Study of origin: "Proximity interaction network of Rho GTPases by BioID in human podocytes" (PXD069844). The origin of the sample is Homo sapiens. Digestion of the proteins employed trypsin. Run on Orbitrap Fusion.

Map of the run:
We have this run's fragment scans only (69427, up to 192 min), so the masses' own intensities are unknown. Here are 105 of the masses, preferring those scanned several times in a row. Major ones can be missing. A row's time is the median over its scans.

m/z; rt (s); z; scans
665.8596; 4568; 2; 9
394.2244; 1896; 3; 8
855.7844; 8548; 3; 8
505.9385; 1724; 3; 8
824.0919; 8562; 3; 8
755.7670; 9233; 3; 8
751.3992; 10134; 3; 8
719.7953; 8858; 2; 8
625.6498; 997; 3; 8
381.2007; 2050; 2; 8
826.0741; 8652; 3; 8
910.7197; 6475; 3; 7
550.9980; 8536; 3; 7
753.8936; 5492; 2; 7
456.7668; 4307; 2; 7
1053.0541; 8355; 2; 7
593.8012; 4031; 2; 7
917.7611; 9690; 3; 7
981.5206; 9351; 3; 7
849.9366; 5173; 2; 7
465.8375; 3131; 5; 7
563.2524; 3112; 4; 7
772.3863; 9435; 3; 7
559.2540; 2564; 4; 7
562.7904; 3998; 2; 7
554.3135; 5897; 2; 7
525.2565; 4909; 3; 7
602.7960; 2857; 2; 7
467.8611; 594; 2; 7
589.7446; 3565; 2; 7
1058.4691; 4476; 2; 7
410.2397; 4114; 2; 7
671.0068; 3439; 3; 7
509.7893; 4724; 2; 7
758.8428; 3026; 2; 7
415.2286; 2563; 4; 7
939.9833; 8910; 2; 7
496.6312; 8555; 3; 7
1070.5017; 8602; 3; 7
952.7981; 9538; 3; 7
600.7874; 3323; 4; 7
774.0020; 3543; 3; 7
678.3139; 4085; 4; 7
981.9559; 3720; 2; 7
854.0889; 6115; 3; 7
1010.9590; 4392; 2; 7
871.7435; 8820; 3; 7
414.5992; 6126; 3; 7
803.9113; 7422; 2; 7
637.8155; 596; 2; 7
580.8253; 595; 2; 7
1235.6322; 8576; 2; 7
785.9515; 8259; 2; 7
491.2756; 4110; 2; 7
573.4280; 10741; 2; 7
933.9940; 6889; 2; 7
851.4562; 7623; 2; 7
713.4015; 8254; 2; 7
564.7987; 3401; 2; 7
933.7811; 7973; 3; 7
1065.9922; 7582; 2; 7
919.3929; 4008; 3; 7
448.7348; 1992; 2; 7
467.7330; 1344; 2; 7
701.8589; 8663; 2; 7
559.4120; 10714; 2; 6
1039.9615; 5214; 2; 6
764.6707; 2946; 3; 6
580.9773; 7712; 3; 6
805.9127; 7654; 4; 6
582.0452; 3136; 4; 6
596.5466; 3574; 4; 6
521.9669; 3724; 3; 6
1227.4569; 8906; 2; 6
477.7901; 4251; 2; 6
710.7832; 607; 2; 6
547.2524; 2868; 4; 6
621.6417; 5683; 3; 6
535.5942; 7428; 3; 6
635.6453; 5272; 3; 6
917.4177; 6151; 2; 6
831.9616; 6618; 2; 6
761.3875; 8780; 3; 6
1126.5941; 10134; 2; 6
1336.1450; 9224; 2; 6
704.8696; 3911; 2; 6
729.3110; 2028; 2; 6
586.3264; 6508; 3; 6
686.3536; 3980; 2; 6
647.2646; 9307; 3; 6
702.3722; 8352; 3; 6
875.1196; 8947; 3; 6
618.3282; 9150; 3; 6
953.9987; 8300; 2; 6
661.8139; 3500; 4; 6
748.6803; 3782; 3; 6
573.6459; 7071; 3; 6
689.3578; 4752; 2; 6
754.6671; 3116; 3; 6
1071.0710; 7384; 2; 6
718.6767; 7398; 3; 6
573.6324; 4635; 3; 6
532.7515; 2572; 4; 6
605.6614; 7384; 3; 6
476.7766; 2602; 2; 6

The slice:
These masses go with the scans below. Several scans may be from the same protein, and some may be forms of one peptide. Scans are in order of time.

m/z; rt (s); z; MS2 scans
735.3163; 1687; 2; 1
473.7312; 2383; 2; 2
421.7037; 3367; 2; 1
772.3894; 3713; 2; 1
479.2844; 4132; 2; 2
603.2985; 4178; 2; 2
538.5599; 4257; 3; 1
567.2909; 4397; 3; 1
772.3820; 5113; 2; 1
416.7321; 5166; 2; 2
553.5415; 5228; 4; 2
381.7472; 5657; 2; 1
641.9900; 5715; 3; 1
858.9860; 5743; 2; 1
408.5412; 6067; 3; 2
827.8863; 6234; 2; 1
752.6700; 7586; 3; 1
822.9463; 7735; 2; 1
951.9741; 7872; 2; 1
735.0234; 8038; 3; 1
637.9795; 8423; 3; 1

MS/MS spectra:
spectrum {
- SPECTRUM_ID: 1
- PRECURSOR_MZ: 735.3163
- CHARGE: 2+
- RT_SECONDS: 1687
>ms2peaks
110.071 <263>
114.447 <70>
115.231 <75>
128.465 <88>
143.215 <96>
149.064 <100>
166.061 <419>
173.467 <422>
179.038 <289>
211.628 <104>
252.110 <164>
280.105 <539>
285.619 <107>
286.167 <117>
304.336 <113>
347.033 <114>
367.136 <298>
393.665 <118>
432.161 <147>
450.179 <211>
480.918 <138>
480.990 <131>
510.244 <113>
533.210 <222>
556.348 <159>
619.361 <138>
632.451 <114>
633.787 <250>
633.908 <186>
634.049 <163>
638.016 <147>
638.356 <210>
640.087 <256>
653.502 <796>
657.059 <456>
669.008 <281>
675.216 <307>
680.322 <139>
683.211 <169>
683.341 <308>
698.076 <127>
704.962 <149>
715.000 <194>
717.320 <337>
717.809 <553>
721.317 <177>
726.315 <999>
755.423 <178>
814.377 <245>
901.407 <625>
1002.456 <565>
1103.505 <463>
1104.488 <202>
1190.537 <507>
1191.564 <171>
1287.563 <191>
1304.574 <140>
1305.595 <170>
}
Fragment matches: 814.377 = y8 | 901.407 = y9 +S | 1002.456 = y10 +T | 1103.505 = y11 +T | 1190.537 = y12 +S | 1304.574 = y13 +N | 166.061 = b1 +[+27.9949]-H | 280.105 = b2 +N | 367.136 = b3 +S | 1287.563 = y13-17 | 450.179 = b4-18 | 252.110 = a2 | 726.315 = parent-18(2+) | 110.071 = imm. H
Assignment: [+27.9949]-HNSTTSSTSSGGYR (confidence 40%); another sequence or form (confidence 60%)

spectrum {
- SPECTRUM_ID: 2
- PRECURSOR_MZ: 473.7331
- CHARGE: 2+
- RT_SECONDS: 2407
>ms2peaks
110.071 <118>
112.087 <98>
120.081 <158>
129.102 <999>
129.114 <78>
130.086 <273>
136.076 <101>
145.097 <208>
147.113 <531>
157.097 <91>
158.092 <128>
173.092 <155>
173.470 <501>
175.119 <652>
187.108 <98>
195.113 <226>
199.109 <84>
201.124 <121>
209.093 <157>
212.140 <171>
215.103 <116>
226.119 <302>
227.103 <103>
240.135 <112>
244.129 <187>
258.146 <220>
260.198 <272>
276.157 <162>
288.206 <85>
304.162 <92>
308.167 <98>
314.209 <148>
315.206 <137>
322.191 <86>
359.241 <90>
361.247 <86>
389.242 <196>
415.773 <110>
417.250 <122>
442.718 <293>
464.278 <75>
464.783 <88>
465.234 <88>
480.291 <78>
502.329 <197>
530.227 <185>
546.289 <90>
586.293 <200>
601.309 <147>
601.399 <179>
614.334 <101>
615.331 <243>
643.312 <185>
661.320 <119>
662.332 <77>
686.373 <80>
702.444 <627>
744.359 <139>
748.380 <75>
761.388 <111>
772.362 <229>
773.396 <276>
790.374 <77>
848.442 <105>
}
Fragment matches: 175.119 = y1 +R | 304.162 = y2 +E | 417.250 = y3 +L | 546.289 = y4 +E | 661.320 = y5 +D | 530.227 = b4 | 643.312 = b5 +L | 772.362 = b6 +E | 158.092 = y1-17 | 744.359 = a6 | 112.087 = imm. R-17 | 129.114 = imm. R
Assignment: [+27.9949]-TRDELER (confidence 55%); T[+27.9949]RDELER (confidence 25%); another sequence or form (confidence 20%)

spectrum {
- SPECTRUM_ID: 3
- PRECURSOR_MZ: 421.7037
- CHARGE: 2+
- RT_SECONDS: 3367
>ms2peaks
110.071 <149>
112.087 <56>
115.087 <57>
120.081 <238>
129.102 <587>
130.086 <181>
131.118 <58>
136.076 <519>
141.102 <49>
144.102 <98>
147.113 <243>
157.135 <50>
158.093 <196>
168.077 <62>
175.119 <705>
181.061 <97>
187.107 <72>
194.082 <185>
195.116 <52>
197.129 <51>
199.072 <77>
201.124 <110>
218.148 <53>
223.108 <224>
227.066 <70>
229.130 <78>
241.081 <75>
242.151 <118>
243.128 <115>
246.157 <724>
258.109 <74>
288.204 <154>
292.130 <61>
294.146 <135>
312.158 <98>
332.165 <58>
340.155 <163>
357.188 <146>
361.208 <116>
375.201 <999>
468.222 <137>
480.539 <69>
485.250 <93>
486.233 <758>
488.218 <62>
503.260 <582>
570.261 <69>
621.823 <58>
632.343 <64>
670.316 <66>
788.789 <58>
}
Fragment matches: 175.119 = y1 +R | 246.157 = y2 +A | 375.201 = y3 +E | 503.260 = y4 +Q | 227.066 = b2 +[-17.0265]-QD | 340.155 = b3 +L | 158.093 = y1-17 | 229.130 = y2-17 | 357.188 = y3-18 | 485.250 = y4-18 | 486.233 = y4-17 | 243.128 = y4-18(2+) | 199.072 = a2 | 312.158 = a3 | 242.151 = int(LQ) | 258.109 = int(QE) | 112.087 = imm. R-17
Assignment: [-17.0265]-QDLQEAR (confidence 99%)

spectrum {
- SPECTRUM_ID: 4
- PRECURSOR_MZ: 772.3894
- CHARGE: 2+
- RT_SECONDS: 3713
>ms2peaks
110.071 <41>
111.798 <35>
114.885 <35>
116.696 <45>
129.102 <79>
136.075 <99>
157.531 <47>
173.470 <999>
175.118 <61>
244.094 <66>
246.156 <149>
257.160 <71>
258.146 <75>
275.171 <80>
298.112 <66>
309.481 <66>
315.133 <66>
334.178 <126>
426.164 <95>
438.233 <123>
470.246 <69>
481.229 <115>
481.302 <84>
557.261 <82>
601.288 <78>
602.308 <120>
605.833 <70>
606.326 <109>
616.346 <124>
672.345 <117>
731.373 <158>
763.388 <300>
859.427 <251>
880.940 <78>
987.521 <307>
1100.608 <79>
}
Fragment matches: 175.118 = y1 +R | 246.156 = y2 +A | 616.346 = y5 +LQE | 731.373 = y6 +D | 859.427 = y7 +Q | 987.521 = y8 +K | 1100.608 = y9 +L | 672.345 = y11(2+) +DQ | 557.261 = b5 | 605.833 = y10-18(2+) | 606.326 = y10-17(2+) | 426.164 = b4-18 | 334.178 = b6-18(2+) | 763.388 = parent-18(2+) | 244.094 = int(DQ) | 257.160 = int(KQ)
Assignment: EADQLKQDLQEAR (confidence 99%)

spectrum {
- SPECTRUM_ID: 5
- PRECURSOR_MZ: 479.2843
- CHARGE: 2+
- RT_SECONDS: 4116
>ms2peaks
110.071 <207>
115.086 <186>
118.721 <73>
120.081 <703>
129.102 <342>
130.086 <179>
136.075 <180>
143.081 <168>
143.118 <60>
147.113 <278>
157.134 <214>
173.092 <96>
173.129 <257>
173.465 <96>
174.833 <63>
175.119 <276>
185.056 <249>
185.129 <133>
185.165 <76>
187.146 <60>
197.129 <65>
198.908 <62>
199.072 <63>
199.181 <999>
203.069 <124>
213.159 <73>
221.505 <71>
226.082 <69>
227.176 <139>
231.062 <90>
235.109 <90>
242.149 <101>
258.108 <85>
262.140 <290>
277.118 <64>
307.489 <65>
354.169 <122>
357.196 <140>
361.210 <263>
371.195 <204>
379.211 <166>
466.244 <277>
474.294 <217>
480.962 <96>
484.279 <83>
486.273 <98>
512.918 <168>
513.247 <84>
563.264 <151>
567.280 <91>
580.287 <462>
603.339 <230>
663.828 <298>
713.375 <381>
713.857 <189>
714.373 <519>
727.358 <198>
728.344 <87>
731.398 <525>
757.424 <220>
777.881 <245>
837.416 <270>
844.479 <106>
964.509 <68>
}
Fragment matches: 147.113 = y1 +K | 262.140 = y2 +D | 361.210 = y3 +V | 474.294 = y4 +I | 603.339 = y5 +E | 731.398 = y6 +Q | 844.479 = y7 +I | 227.176 = b2 +LI | 484.279 = b4 +QE | 129.102 = y1-18 | 130.086 = y1-17 | 714.373 = y6-17 | 357.196 = y6-18(2+) | 199.181 = a2 | 371.195 = int(IQE)
Assignment: LIQEIVDK (confidence 99%)

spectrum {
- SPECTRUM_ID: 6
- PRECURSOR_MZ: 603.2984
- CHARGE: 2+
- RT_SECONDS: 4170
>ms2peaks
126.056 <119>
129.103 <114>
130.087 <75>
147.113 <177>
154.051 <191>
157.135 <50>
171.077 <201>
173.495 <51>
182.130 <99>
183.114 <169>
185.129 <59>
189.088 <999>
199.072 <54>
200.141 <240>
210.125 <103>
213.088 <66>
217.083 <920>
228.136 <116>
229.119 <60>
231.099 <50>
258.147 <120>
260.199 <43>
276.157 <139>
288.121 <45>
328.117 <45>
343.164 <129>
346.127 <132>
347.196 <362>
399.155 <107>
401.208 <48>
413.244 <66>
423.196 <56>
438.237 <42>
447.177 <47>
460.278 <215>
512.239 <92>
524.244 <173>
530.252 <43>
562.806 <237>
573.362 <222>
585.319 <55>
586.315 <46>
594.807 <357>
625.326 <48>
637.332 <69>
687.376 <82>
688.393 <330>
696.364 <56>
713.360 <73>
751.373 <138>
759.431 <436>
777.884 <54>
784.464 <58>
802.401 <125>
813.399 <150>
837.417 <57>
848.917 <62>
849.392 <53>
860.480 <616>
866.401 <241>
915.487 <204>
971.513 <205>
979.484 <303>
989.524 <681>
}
Fragment matches: 147.113 = y1 +K | 276.157 = y2 +E | 347.196 = y3 +A | 460.278 = y4 +L | 573.362 = y5 +L | 688.393 = y6 +D | 759.431 = y7 +A | 860.480 = y8 +T | 989.524 = y9 +E | 217.083 = b2 +SE | 346.127 = b3 +E | 447.177 = b4 +T | 129.103 = y1-18 | 130.087 = y1-17 | 258.147 = y2-18 | 971.513 = y9-18 | 199.072 = b2-18 | 328.117 = b3-18 | 189.088 = a2 | 157.135 = int(LA-28) | 185.129 = int(LA) | 213.088 = int(ET-18) | 229.119 = int(DL) | 231.099 = int(ET) | 288.121 = int(TAD) | 401.208 = int(TADL) | 413.244 = int(ADLL)
Assignment: SEETADLLAEK (confidence 99%)
Further peaks fit a co-eluting peptide: QVLDNLTM[+15.9949]EK/2 at m/z 603.81, with 228.136 = b2 | 423.196 = y3 | 524.244 = y4 | 637.332 = y5 | 751.373 = y6 | 866.401 = y7 | 979.484 = y8

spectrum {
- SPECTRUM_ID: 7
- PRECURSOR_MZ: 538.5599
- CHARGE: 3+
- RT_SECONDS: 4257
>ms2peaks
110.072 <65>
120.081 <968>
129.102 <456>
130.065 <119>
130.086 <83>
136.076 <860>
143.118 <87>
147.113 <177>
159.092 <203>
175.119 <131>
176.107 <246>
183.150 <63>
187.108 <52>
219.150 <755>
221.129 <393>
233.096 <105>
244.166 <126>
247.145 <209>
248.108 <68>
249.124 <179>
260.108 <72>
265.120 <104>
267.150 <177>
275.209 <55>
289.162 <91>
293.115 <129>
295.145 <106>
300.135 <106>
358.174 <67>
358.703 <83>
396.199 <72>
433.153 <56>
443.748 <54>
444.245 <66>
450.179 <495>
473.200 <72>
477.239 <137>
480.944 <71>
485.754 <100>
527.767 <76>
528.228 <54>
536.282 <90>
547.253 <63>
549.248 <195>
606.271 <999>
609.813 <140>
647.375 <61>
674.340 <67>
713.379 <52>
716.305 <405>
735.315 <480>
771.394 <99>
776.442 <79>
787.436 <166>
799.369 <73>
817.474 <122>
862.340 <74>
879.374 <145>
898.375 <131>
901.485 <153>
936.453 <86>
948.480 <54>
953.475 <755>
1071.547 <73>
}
Fragment matches: 175.119 = y1 +R | 289.162 = y2 +N | 450.179 = y3 +C[+58.0055] | 549.248 = y4 +V | 606.271 = y5 +G | 735.315 = y6 +E | 898.375 = y7 +Y | 358.174 = b3 +KND | 473.200 = b4 +D | 716.305 = b6 +GW | 879.374 = b7 +Y | 433.153 = y3-17 | 862.340 = b7-17 | 136.076 = imm. Y | 159.092 = imm. W
Assignment: KNDDGWYEGVC[+58.0055]NR (confidence 99%)

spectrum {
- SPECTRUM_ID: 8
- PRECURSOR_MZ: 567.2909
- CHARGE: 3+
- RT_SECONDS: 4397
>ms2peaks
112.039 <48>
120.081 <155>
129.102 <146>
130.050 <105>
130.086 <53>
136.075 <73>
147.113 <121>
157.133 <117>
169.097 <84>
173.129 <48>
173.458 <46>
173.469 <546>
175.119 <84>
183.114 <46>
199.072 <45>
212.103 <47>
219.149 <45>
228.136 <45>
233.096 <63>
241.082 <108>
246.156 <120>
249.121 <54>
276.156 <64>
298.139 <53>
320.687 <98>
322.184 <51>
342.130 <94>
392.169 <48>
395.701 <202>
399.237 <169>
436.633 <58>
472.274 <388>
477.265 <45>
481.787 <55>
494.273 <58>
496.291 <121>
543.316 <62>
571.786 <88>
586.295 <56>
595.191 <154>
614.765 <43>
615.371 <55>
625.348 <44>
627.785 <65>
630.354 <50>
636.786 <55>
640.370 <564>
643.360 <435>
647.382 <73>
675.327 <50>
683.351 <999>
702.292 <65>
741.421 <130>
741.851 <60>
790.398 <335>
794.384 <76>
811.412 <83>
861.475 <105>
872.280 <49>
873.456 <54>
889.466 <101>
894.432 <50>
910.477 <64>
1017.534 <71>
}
Fragment matches: 175.119 = y1 +R | 246.156 = y2 +A | 586.295 = y5 +NPE | 683.351 = y6 +P | 811.412 = y7 +Q | 910.477 = y8 +V | 399.237 = b3 +RLE | 496.291 = b4 +P | 643.360 = b5 +F | 322.184 = b5(2+) | 790.398 = b6 +M[+15.9949] | 395.701 = b6(2+) | 889.466 = b7 +V | 1017.534 = b8 +Q | 794.384 = y7-17 | 625.348 = b5-18 | 861.475 = a7 | 212.103 = int(PN) | 228.136 = int(VQ) | 298.139 = int(PEA) | 392.169 = int(PFM[+15.9949]) | 120.081 = imm. F
Assignment: RLEPFM[+15.9949]VQPNPEAR (confidence 99%)

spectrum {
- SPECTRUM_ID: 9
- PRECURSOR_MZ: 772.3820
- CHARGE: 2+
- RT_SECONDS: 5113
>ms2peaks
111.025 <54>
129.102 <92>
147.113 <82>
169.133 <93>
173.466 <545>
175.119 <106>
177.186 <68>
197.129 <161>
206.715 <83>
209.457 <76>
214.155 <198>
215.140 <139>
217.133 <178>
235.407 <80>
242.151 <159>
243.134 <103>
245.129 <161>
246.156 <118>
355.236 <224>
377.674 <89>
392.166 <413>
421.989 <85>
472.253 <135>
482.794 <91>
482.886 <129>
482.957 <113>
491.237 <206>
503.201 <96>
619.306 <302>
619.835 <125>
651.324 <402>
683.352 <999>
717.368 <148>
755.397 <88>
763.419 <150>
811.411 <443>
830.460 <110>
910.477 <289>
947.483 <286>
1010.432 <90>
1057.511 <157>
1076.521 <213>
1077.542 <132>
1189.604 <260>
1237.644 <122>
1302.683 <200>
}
Relative to scan 8, this peptide measures about 156.10 Da lighter. Recurring here: that scan's y1, y2, y6, y7 and y8. Shifted by that mass: that scan's b3 to 243.134 (b2 here).
Fragment matches: 175.119 = y1 +R | 246.156 = y2 +A | 472.253 = y4 +PE | 683.352 = y6 +PN | 811.411 = y7 +Q | 910.477 = y8 +V | 1057.511 = y9 +M[+15.9949] | 651.324 = y11(2+) +PF | 243.134 = b2 +LE | 1237.644 = y11-64 | 215.140 = a2 | 392.166 = int(PFM[+15.9949]) | 491.237 = int(PFM[+15.9949]V)
Assignment: LEPFM[+15.9949]VQPNPEAR (confidence 99%)
Further peaks fit a co-eluting peptide: QLLLESQSQLDAAK/2 at m/z 772.42, with 147.113 = y1 | 242.151 = b2 | 355.236 = b3 | 947.483 = y9 | 1076.521 = y10 | 1189.604 = y11

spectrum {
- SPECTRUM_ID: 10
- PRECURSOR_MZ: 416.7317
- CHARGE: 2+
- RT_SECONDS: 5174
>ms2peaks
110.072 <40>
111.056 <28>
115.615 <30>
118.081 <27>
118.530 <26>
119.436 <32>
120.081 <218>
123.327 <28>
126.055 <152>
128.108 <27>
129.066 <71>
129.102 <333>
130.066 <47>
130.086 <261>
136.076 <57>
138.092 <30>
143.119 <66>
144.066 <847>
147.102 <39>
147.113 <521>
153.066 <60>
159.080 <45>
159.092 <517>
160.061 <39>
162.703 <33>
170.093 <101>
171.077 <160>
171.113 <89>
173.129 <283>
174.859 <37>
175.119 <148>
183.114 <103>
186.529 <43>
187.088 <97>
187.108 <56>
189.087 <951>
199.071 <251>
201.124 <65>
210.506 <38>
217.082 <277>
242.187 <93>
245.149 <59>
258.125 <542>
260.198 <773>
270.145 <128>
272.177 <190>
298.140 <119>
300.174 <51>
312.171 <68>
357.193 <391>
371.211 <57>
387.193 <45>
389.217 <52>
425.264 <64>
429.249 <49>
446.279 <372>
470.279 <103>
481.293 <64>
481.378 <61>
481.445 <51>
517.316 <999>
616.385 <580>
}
Fragment matches: 147.113 = y1 +K | 260.198 = y2 +L | 446.279 = y3 +W | 517.316 = y4 +A | 616.385 = y5 +V | 217.082 = b2 +DT | 387.193 = b4 +VA | 129.102 = y1-18 | 130.086 = y1-17 | 242.187 = y2-18 | 429.249 = y3-17 | 199.071 = b2-18 | 298.140 = b3-18 | 189.087 = a2 | 143.119 = int(VA-28) | 171.113 = int(VA) | 173.129 = int(TV-28) | 183.114 = int(TV-18) | 201.124 = int(TV) | 258.125 = int(AW) | 272.177 = int(WL-28) | 300.174 = int(WL) | 357.193 = int(VAW) | 371.211 = int(AWL) | 470.279 = int(VAWL) | 159.092 = imm. W
Assignment: DTVAWLK (confidence 99%)

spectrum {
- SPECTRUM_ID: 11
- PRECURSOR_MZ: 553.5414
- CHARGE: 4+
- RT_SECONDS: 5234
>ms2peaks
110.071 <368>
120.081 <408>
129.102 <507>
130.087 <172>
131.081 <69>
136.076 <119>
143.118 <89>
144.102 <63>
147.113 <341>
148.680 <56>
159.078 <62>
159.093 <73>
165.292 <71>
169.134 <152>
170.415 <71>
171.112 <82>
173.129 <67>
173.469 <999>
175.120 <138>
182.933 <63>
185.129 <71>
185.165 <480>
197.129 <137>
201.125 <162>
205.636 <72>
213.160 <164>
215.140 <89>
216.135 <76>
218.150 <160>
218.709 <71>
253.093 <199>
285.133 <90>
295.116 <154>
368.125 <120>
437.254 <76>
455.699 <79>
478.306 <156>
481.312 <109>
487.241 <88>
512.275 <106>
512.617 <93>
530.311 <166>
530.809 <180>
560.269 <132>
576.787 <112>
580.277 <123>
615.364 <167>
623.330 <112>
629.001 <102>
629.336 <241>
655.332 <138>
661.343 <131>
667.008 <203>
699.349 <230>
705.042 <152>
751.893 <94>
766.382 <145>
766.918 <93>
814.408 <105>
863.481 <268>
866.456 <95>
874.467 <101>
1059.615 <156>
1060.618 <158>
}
Fragment matches: 147.113 = y1 +K | 218.150 = y2 +A | 478.306 = y4 +FL | 615.364 = y5 +H | 863.481 = y7 +TF | 1059.615 = y9 +PV | 530.311 = y9(2+) | 766.918 = y13(2+) | 667.008 = y17(3+) | 213.160 = b2 +VL | 580.277 = b5 +DHD | 766.382 = b7 +VS | 576.787 = b10(2+) +KEE | 129.102 = y1-18 | 130.087 = y1-17 | 201.125 = y2-17 | 661.343 = b6-18 | 185.165 = a2 | 368.125 = int(DHD) | 110.071 = imm. H | 120.081 = imm. F | 530.809 = y9(2+)+i | 1060.618 = y9+i
Assignment: VLDHDVSKEEPVTFHFLAK (confidence 99%)

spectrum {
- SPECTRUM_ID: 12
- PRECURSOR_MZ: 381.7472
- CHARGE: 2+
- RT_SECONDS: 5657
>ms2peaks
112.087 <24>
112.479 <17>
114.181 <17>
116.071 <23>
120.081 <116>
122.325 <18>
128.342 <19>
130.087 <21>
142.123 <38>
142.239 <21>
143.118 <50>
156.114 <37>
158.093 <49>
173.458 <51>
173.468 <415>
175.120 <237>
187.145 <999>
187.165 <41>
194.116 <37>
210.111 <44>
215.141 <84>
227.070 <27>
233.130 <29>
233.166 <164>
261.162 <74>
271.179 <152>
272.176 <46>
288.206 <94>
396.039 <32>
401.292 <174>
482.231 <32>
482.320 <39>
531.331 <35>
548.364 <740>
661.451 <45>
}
Fragment matches: -
Assignment: no confident match

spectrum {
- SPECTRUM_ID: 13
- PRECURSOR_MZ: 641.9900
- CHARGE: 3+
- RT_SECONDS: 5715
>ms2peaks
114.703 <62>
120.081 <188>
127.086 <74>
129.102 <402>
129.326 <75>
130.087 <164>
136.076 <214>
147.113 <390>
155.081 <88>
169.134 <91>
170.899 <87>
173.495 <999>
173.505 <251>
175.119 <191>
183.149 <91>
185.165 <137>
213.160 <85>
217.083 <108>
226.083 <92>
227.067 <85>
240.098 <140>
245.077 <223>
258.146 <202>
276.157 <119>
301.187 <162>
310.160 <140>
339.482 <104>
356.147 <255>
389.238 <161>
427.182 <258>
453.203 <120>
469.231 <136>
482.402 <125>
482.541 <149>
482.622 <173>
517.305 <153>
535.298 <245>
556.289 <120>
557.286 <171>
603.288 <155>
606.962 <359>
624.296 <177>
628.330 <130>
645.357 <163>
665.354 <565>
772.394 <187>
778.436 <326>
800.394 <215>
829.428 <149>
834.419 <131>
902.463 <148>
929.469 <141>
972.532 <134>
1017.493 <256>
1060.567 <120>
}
Fragment matches: 147.113 = y1 +K | 276.157 = y2 +E | 389.238 = y3 +L | 517.305 = y4 +Q | 645.357 = y5 +Q | 902.463 = y7 +EQ | 1017.493 = y8 +D | 469.231 = b4 | 665.354 = b6 +PV | 778.436 = b7 +L | 129.102 = y1-18 | 130.087 = y1-17 | 258.146 = y2-18 | 628.330 = y5-17 | 183.149 = a2 | 356.147 = int(PEE) | 453.203 = int(PEEP)
Assignment: LPEEPVLEDEQQQLEK (confidence 99%)

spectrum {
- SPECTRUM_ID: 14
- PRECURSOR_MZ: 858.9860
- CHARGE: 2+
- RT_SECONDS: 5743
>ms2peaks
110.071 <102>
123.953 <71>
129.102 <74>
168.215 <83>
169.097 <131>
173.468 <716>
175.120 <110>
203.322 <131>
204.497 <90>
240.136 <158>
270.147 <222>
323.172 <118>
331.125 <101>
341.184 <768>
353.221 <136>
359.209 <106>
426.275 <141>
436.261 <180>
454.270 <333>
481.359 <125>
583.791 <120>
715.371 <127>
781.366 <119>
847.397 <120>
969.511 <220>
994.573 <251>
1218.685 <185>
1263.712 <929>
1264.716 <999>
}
Fragment matches: 175.120 = y1 +R | 1263.712 = y11 | 454.270 = b4 | 994.573 = b9 | 436.261 = b4-18 | 1264.716 = y11+i
Assignment: VEKPQLIADPEPKPR (confidence 40%); PLKSPQNETLYSVLK (confidence 5%); another sequence or form (confidence 55%)

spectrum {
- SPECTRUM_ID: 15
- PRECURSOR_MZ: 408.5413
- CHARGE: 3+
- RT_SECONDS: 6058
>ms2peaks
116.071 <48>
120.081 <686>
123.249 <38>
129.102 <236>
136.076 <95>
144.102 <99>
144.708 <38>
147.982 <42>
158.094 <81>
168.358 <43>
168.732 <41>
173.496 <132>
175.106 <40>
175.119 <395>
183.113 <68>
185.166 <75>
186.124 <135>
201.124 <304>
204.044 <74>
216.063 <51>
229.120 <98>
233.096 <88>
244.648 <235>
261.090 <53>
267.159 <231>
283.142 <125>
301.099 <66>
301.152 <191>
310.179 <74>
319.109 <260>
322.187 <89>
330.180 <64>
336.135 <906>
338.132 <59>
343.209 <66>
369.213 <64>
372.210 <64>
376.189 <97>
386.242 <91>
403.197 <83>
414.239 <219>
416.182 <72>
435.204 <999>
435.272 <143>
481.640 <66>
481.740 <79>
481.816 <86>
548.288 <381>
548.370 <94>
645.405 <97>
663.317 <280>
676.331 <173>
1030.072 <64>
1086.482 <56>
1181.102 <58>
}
Fragment matches: 175.119 = y1 +R | 336.135 = y2 +C[+58.0055] | 435.204 = y3 +V | 548.288 = y4 +L | 663.317 = y5 +D | 186.124 = b2 +GK | 301.152 = b3 +D | 414.239 = b4 +L | 676.331 = b6 +FD | 158.094 = y1-17 | 319.109 = y2-17 | 283.142 = b3-18 | 386.242 = a4 | 201.124 = int(DL-28) | 229.120 = int(DL) | 233.096 = int(VC[+58.0055]-28) | 261.090 = int(VC[+58.0055]) | 376.189 = int(DLF) | 120.081 = imm. F
Assignment: GKDLFDLVC[+58.0055]R (confidence 99%)

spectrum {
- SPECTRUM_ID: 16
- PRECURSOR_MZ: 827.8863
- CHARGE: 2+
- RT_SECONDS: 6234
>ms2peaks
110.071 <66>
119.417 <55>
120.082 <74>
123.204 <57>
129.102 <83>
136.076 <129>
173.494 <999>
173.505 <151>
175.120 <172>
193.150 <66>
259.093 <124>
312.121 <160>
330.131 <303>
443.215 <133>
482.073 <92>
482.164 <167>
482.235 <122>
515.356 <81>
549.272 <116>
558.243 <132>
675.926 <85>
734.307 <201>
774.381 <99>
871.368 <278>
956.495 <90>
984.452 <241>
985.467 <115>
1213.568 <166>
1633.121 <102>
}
Fragment matches: 175.120 = y1 +R | 734.307 = y6 | 871.368 = y7 +H | 984.452 = y8 +L | 549.272 = y9(2+) +I | 259.093 = b2 +[+27.9949]-ET | 330.131 = b3 +A | 443.215 = b4 +L | 558.243 = b5 +D | 312.121 = b3-18 | 110.071 = imm. H
Assignment: [+27.9949]-ETALDILHNENSDR (confidence 90%)

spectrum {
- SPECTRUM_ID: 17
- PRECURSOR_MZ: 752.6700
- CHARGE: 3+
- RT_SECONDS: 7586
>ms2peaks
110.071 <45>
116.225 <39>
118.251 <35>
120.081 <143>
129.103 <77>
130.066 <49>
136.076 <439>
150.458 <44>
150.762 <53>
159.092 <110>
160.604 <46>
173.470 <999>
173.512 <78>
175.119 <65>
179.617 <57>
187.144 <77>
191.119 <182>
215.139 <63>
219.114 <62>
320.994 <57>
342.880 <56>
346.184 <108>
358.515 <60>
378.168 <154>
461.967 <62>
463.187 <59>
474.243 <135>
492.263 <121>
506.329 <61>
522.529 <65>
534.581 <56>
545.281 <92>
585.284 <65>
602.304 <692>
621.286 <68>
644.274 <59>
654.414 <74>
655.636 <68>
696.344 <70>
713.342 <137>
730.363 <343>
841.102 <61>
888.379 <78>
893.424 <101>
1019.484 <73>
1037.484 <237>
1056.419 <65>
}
Fragment matches: 175.119 = y1 +R | 346.184 = y3 +GN | 474.243 = y4 +Q | 545.281 = y5 +A | 602.304 = y6 +G | 730.363 = y7 +Q | 893.424 = y8 +Y | 1037.484 = y10 +GS | 219.114 = b2 +AF | 463.187 = b4 +ED | 713.342 = y7-17 | 191.119 = a2 | 120.081 = imm. F | 136.076 = imm. Y | 159.092 = imm. W
Assignment: AFEDWLNDDLGSYQGAQGNR (confidence 99%)

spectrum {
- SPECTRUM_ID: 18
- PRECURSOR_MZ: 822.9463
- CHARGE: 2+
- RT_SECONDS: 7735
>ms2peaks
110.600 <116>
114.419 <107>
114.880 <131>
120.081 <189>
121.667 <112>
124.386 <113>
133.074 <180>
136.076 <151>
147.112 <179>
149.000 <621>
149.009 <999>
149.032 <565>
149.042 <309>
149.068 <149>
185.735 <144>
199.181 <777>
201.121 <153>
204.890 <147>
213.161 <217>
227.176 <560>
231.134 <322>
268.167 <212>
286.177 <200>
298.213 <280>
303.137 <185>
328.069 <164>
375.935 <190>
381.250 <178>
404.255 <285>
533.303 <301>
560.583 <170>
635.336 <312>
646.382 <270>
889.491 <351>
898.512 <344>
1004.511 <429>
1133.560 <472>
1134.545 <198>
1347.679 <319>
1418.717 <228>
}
Fragment matches: 147.112 = y1 +K | 404.255 = y4 +GSL | 533.303 = y5 +E | 646.382 = y6 +L | 889.491 = y8 +GW | 1004.511 = y9 +D | 1133.560 = y10 +E | 1347.679 = y12 +TL | 1418.717 = y13 +A | 227.176 = b2 +IL | 298.213 = b3 +A | 381.250 = b4-18 | 199.181 = a2 | 268.167 = int(LAT-18) | 286.177 = int(LAT)
Assignment: ILATLEDGWLEGSLK (confidence 99%)

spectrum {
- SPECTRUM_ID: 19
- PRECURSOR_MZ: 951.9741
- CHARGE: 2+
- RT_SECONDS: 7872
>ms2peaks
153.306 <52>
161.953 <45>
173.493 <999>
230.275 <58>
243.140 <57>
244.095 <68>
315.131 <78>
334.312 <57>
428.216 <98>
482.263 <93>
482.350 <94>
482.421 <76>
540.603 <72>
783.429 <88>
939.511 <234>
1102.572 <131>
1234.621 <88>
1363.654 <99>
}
Fragment matches: 783.429 = y6 | 939.511 = y8 +GV | 1102.572 = y9 +Y | 428.216 = b4 | 315.131 = int(AQD)
Assignment: IAQDLEMYGVNYFAIR (confidence 90%)

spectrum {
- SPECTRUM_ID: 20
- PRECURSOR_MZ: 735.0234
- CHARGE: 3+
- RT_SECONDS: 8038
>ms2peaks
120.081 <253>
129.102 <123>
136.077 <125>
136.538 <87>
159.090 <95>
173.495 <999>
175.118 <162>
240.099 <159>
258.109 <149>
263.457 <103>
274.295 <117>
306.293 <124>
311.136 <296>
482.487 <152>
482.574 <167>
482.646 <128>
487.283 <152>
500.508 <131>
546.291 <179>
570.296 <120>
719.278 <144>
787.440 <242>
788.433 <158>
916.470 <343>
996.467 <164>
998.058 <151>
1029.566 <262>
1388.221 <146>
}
Fragment matches: 175.118 = y1 +R | 546.291 = y4 +ELE | 787.440 = y6 +QL | 916.470 = y7 +E | 1029.566 = y8 +L | 258.109 = b2 +EQ | 570.296 = b5 +ALQ | 240.099 = b2-18 | 311.136 = b3-18
Assignment: EQALQEAM[+15.9949]EQLEQLELER (confidence 90%)

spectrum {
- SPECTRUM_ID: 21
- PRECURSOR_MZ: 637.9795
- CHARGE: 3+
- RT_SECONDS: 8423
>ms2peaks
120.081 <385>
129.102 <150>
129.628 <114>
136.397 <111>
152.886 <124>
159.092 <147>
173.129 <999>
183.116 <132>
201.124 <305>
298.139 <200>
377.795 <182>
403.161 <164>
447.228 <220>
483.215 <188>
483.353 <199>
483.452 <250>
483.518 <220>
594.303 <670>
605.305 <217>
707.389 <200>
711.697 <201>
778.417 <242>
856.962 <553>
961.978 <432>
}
Fragment matches: 447.228 = y4 | 594.303 = y5 +F | 707.389 = y6 +I | 778.417 = y7 +A | 403.161 = int(WTD) | 120.081 = imm. F | 159.092 = imm. W
Assignment: VFWTDLENEAIFSANR (confidence 90%)

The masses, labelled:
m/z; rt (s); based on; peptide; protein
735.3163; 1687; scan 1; [+27.9949]-HNSTTSSTSSGGYR (only a guess); ABI1, if the peptide is right
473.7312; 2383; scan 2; [+27.9949]-TRDELER (uncertain); NF2 (or a close relative), if the peptide is right
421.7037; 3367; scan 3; [-17.0265]-QDLQEAR; NF2
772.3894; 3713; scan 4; EADQLKQDLQEAR; NF2
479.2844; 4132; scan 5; LIQEIVDK; FMR1
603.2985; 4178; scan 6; SEETADLLAEK; NF2
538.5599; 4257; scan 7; KNDDGWYEGVC[+58.0055]NR; ABI1
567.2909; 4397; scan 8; RLEPFM[+15.9949]VQPNPEAR; TULP3
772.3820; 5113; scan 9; LEPFM[+15.9949]VQPNPEAR; TULP3
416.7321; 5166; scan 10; DTVAWLK; NF2
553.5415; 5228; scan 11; VLDHDVSKEEPVTFHFLAK; NF2
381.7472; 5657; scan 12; no label; -
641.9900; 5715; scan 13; LPEEPVLEDEQQQLEK; ITSN1
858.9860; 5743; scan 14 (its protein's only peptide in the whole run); VEKPQLIADPEPKPR (only a guess); ZC3H3, if the peptide is right (rests on one peptide)
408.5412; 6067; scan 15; GKDLFDLVC[+58.0055]R; NF2
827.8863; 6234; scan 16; [+27.9949]-ETALDILHNENSDR; NF2
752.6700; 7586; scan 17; AFEDWLNDDLGSYQGAQGNR; ARFGAP1
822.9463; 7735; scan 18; ILATLEDGWLEGSLK; DNMBP
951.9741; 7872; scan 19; IAQDLEMYGVNYFAIR; NF2
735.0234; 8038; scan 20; EQALQEAM[+15.9949]EQLEQLELER; SWAP70
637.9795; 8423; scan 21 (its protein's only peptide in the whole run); VFWTDLENEAIFSANR; LRP8 (rests on one peptide)

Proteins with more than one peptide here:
- Scans 3, 4, 6, 10, 11, 15, 16 and 19: 8 peptides of Merlin (NF2, P35240). These scans cover residues 43-52, 70-76, 81-99, 210-225, 377-387, 450-462 and 555-568 of its 595 residues. Scan 2 may belong here too.
- Scans 8 and 9: 2 peptides of Tubby-related protein 3 (TULP3, O75386). These scans cover residues 43-56 of its 442 residues.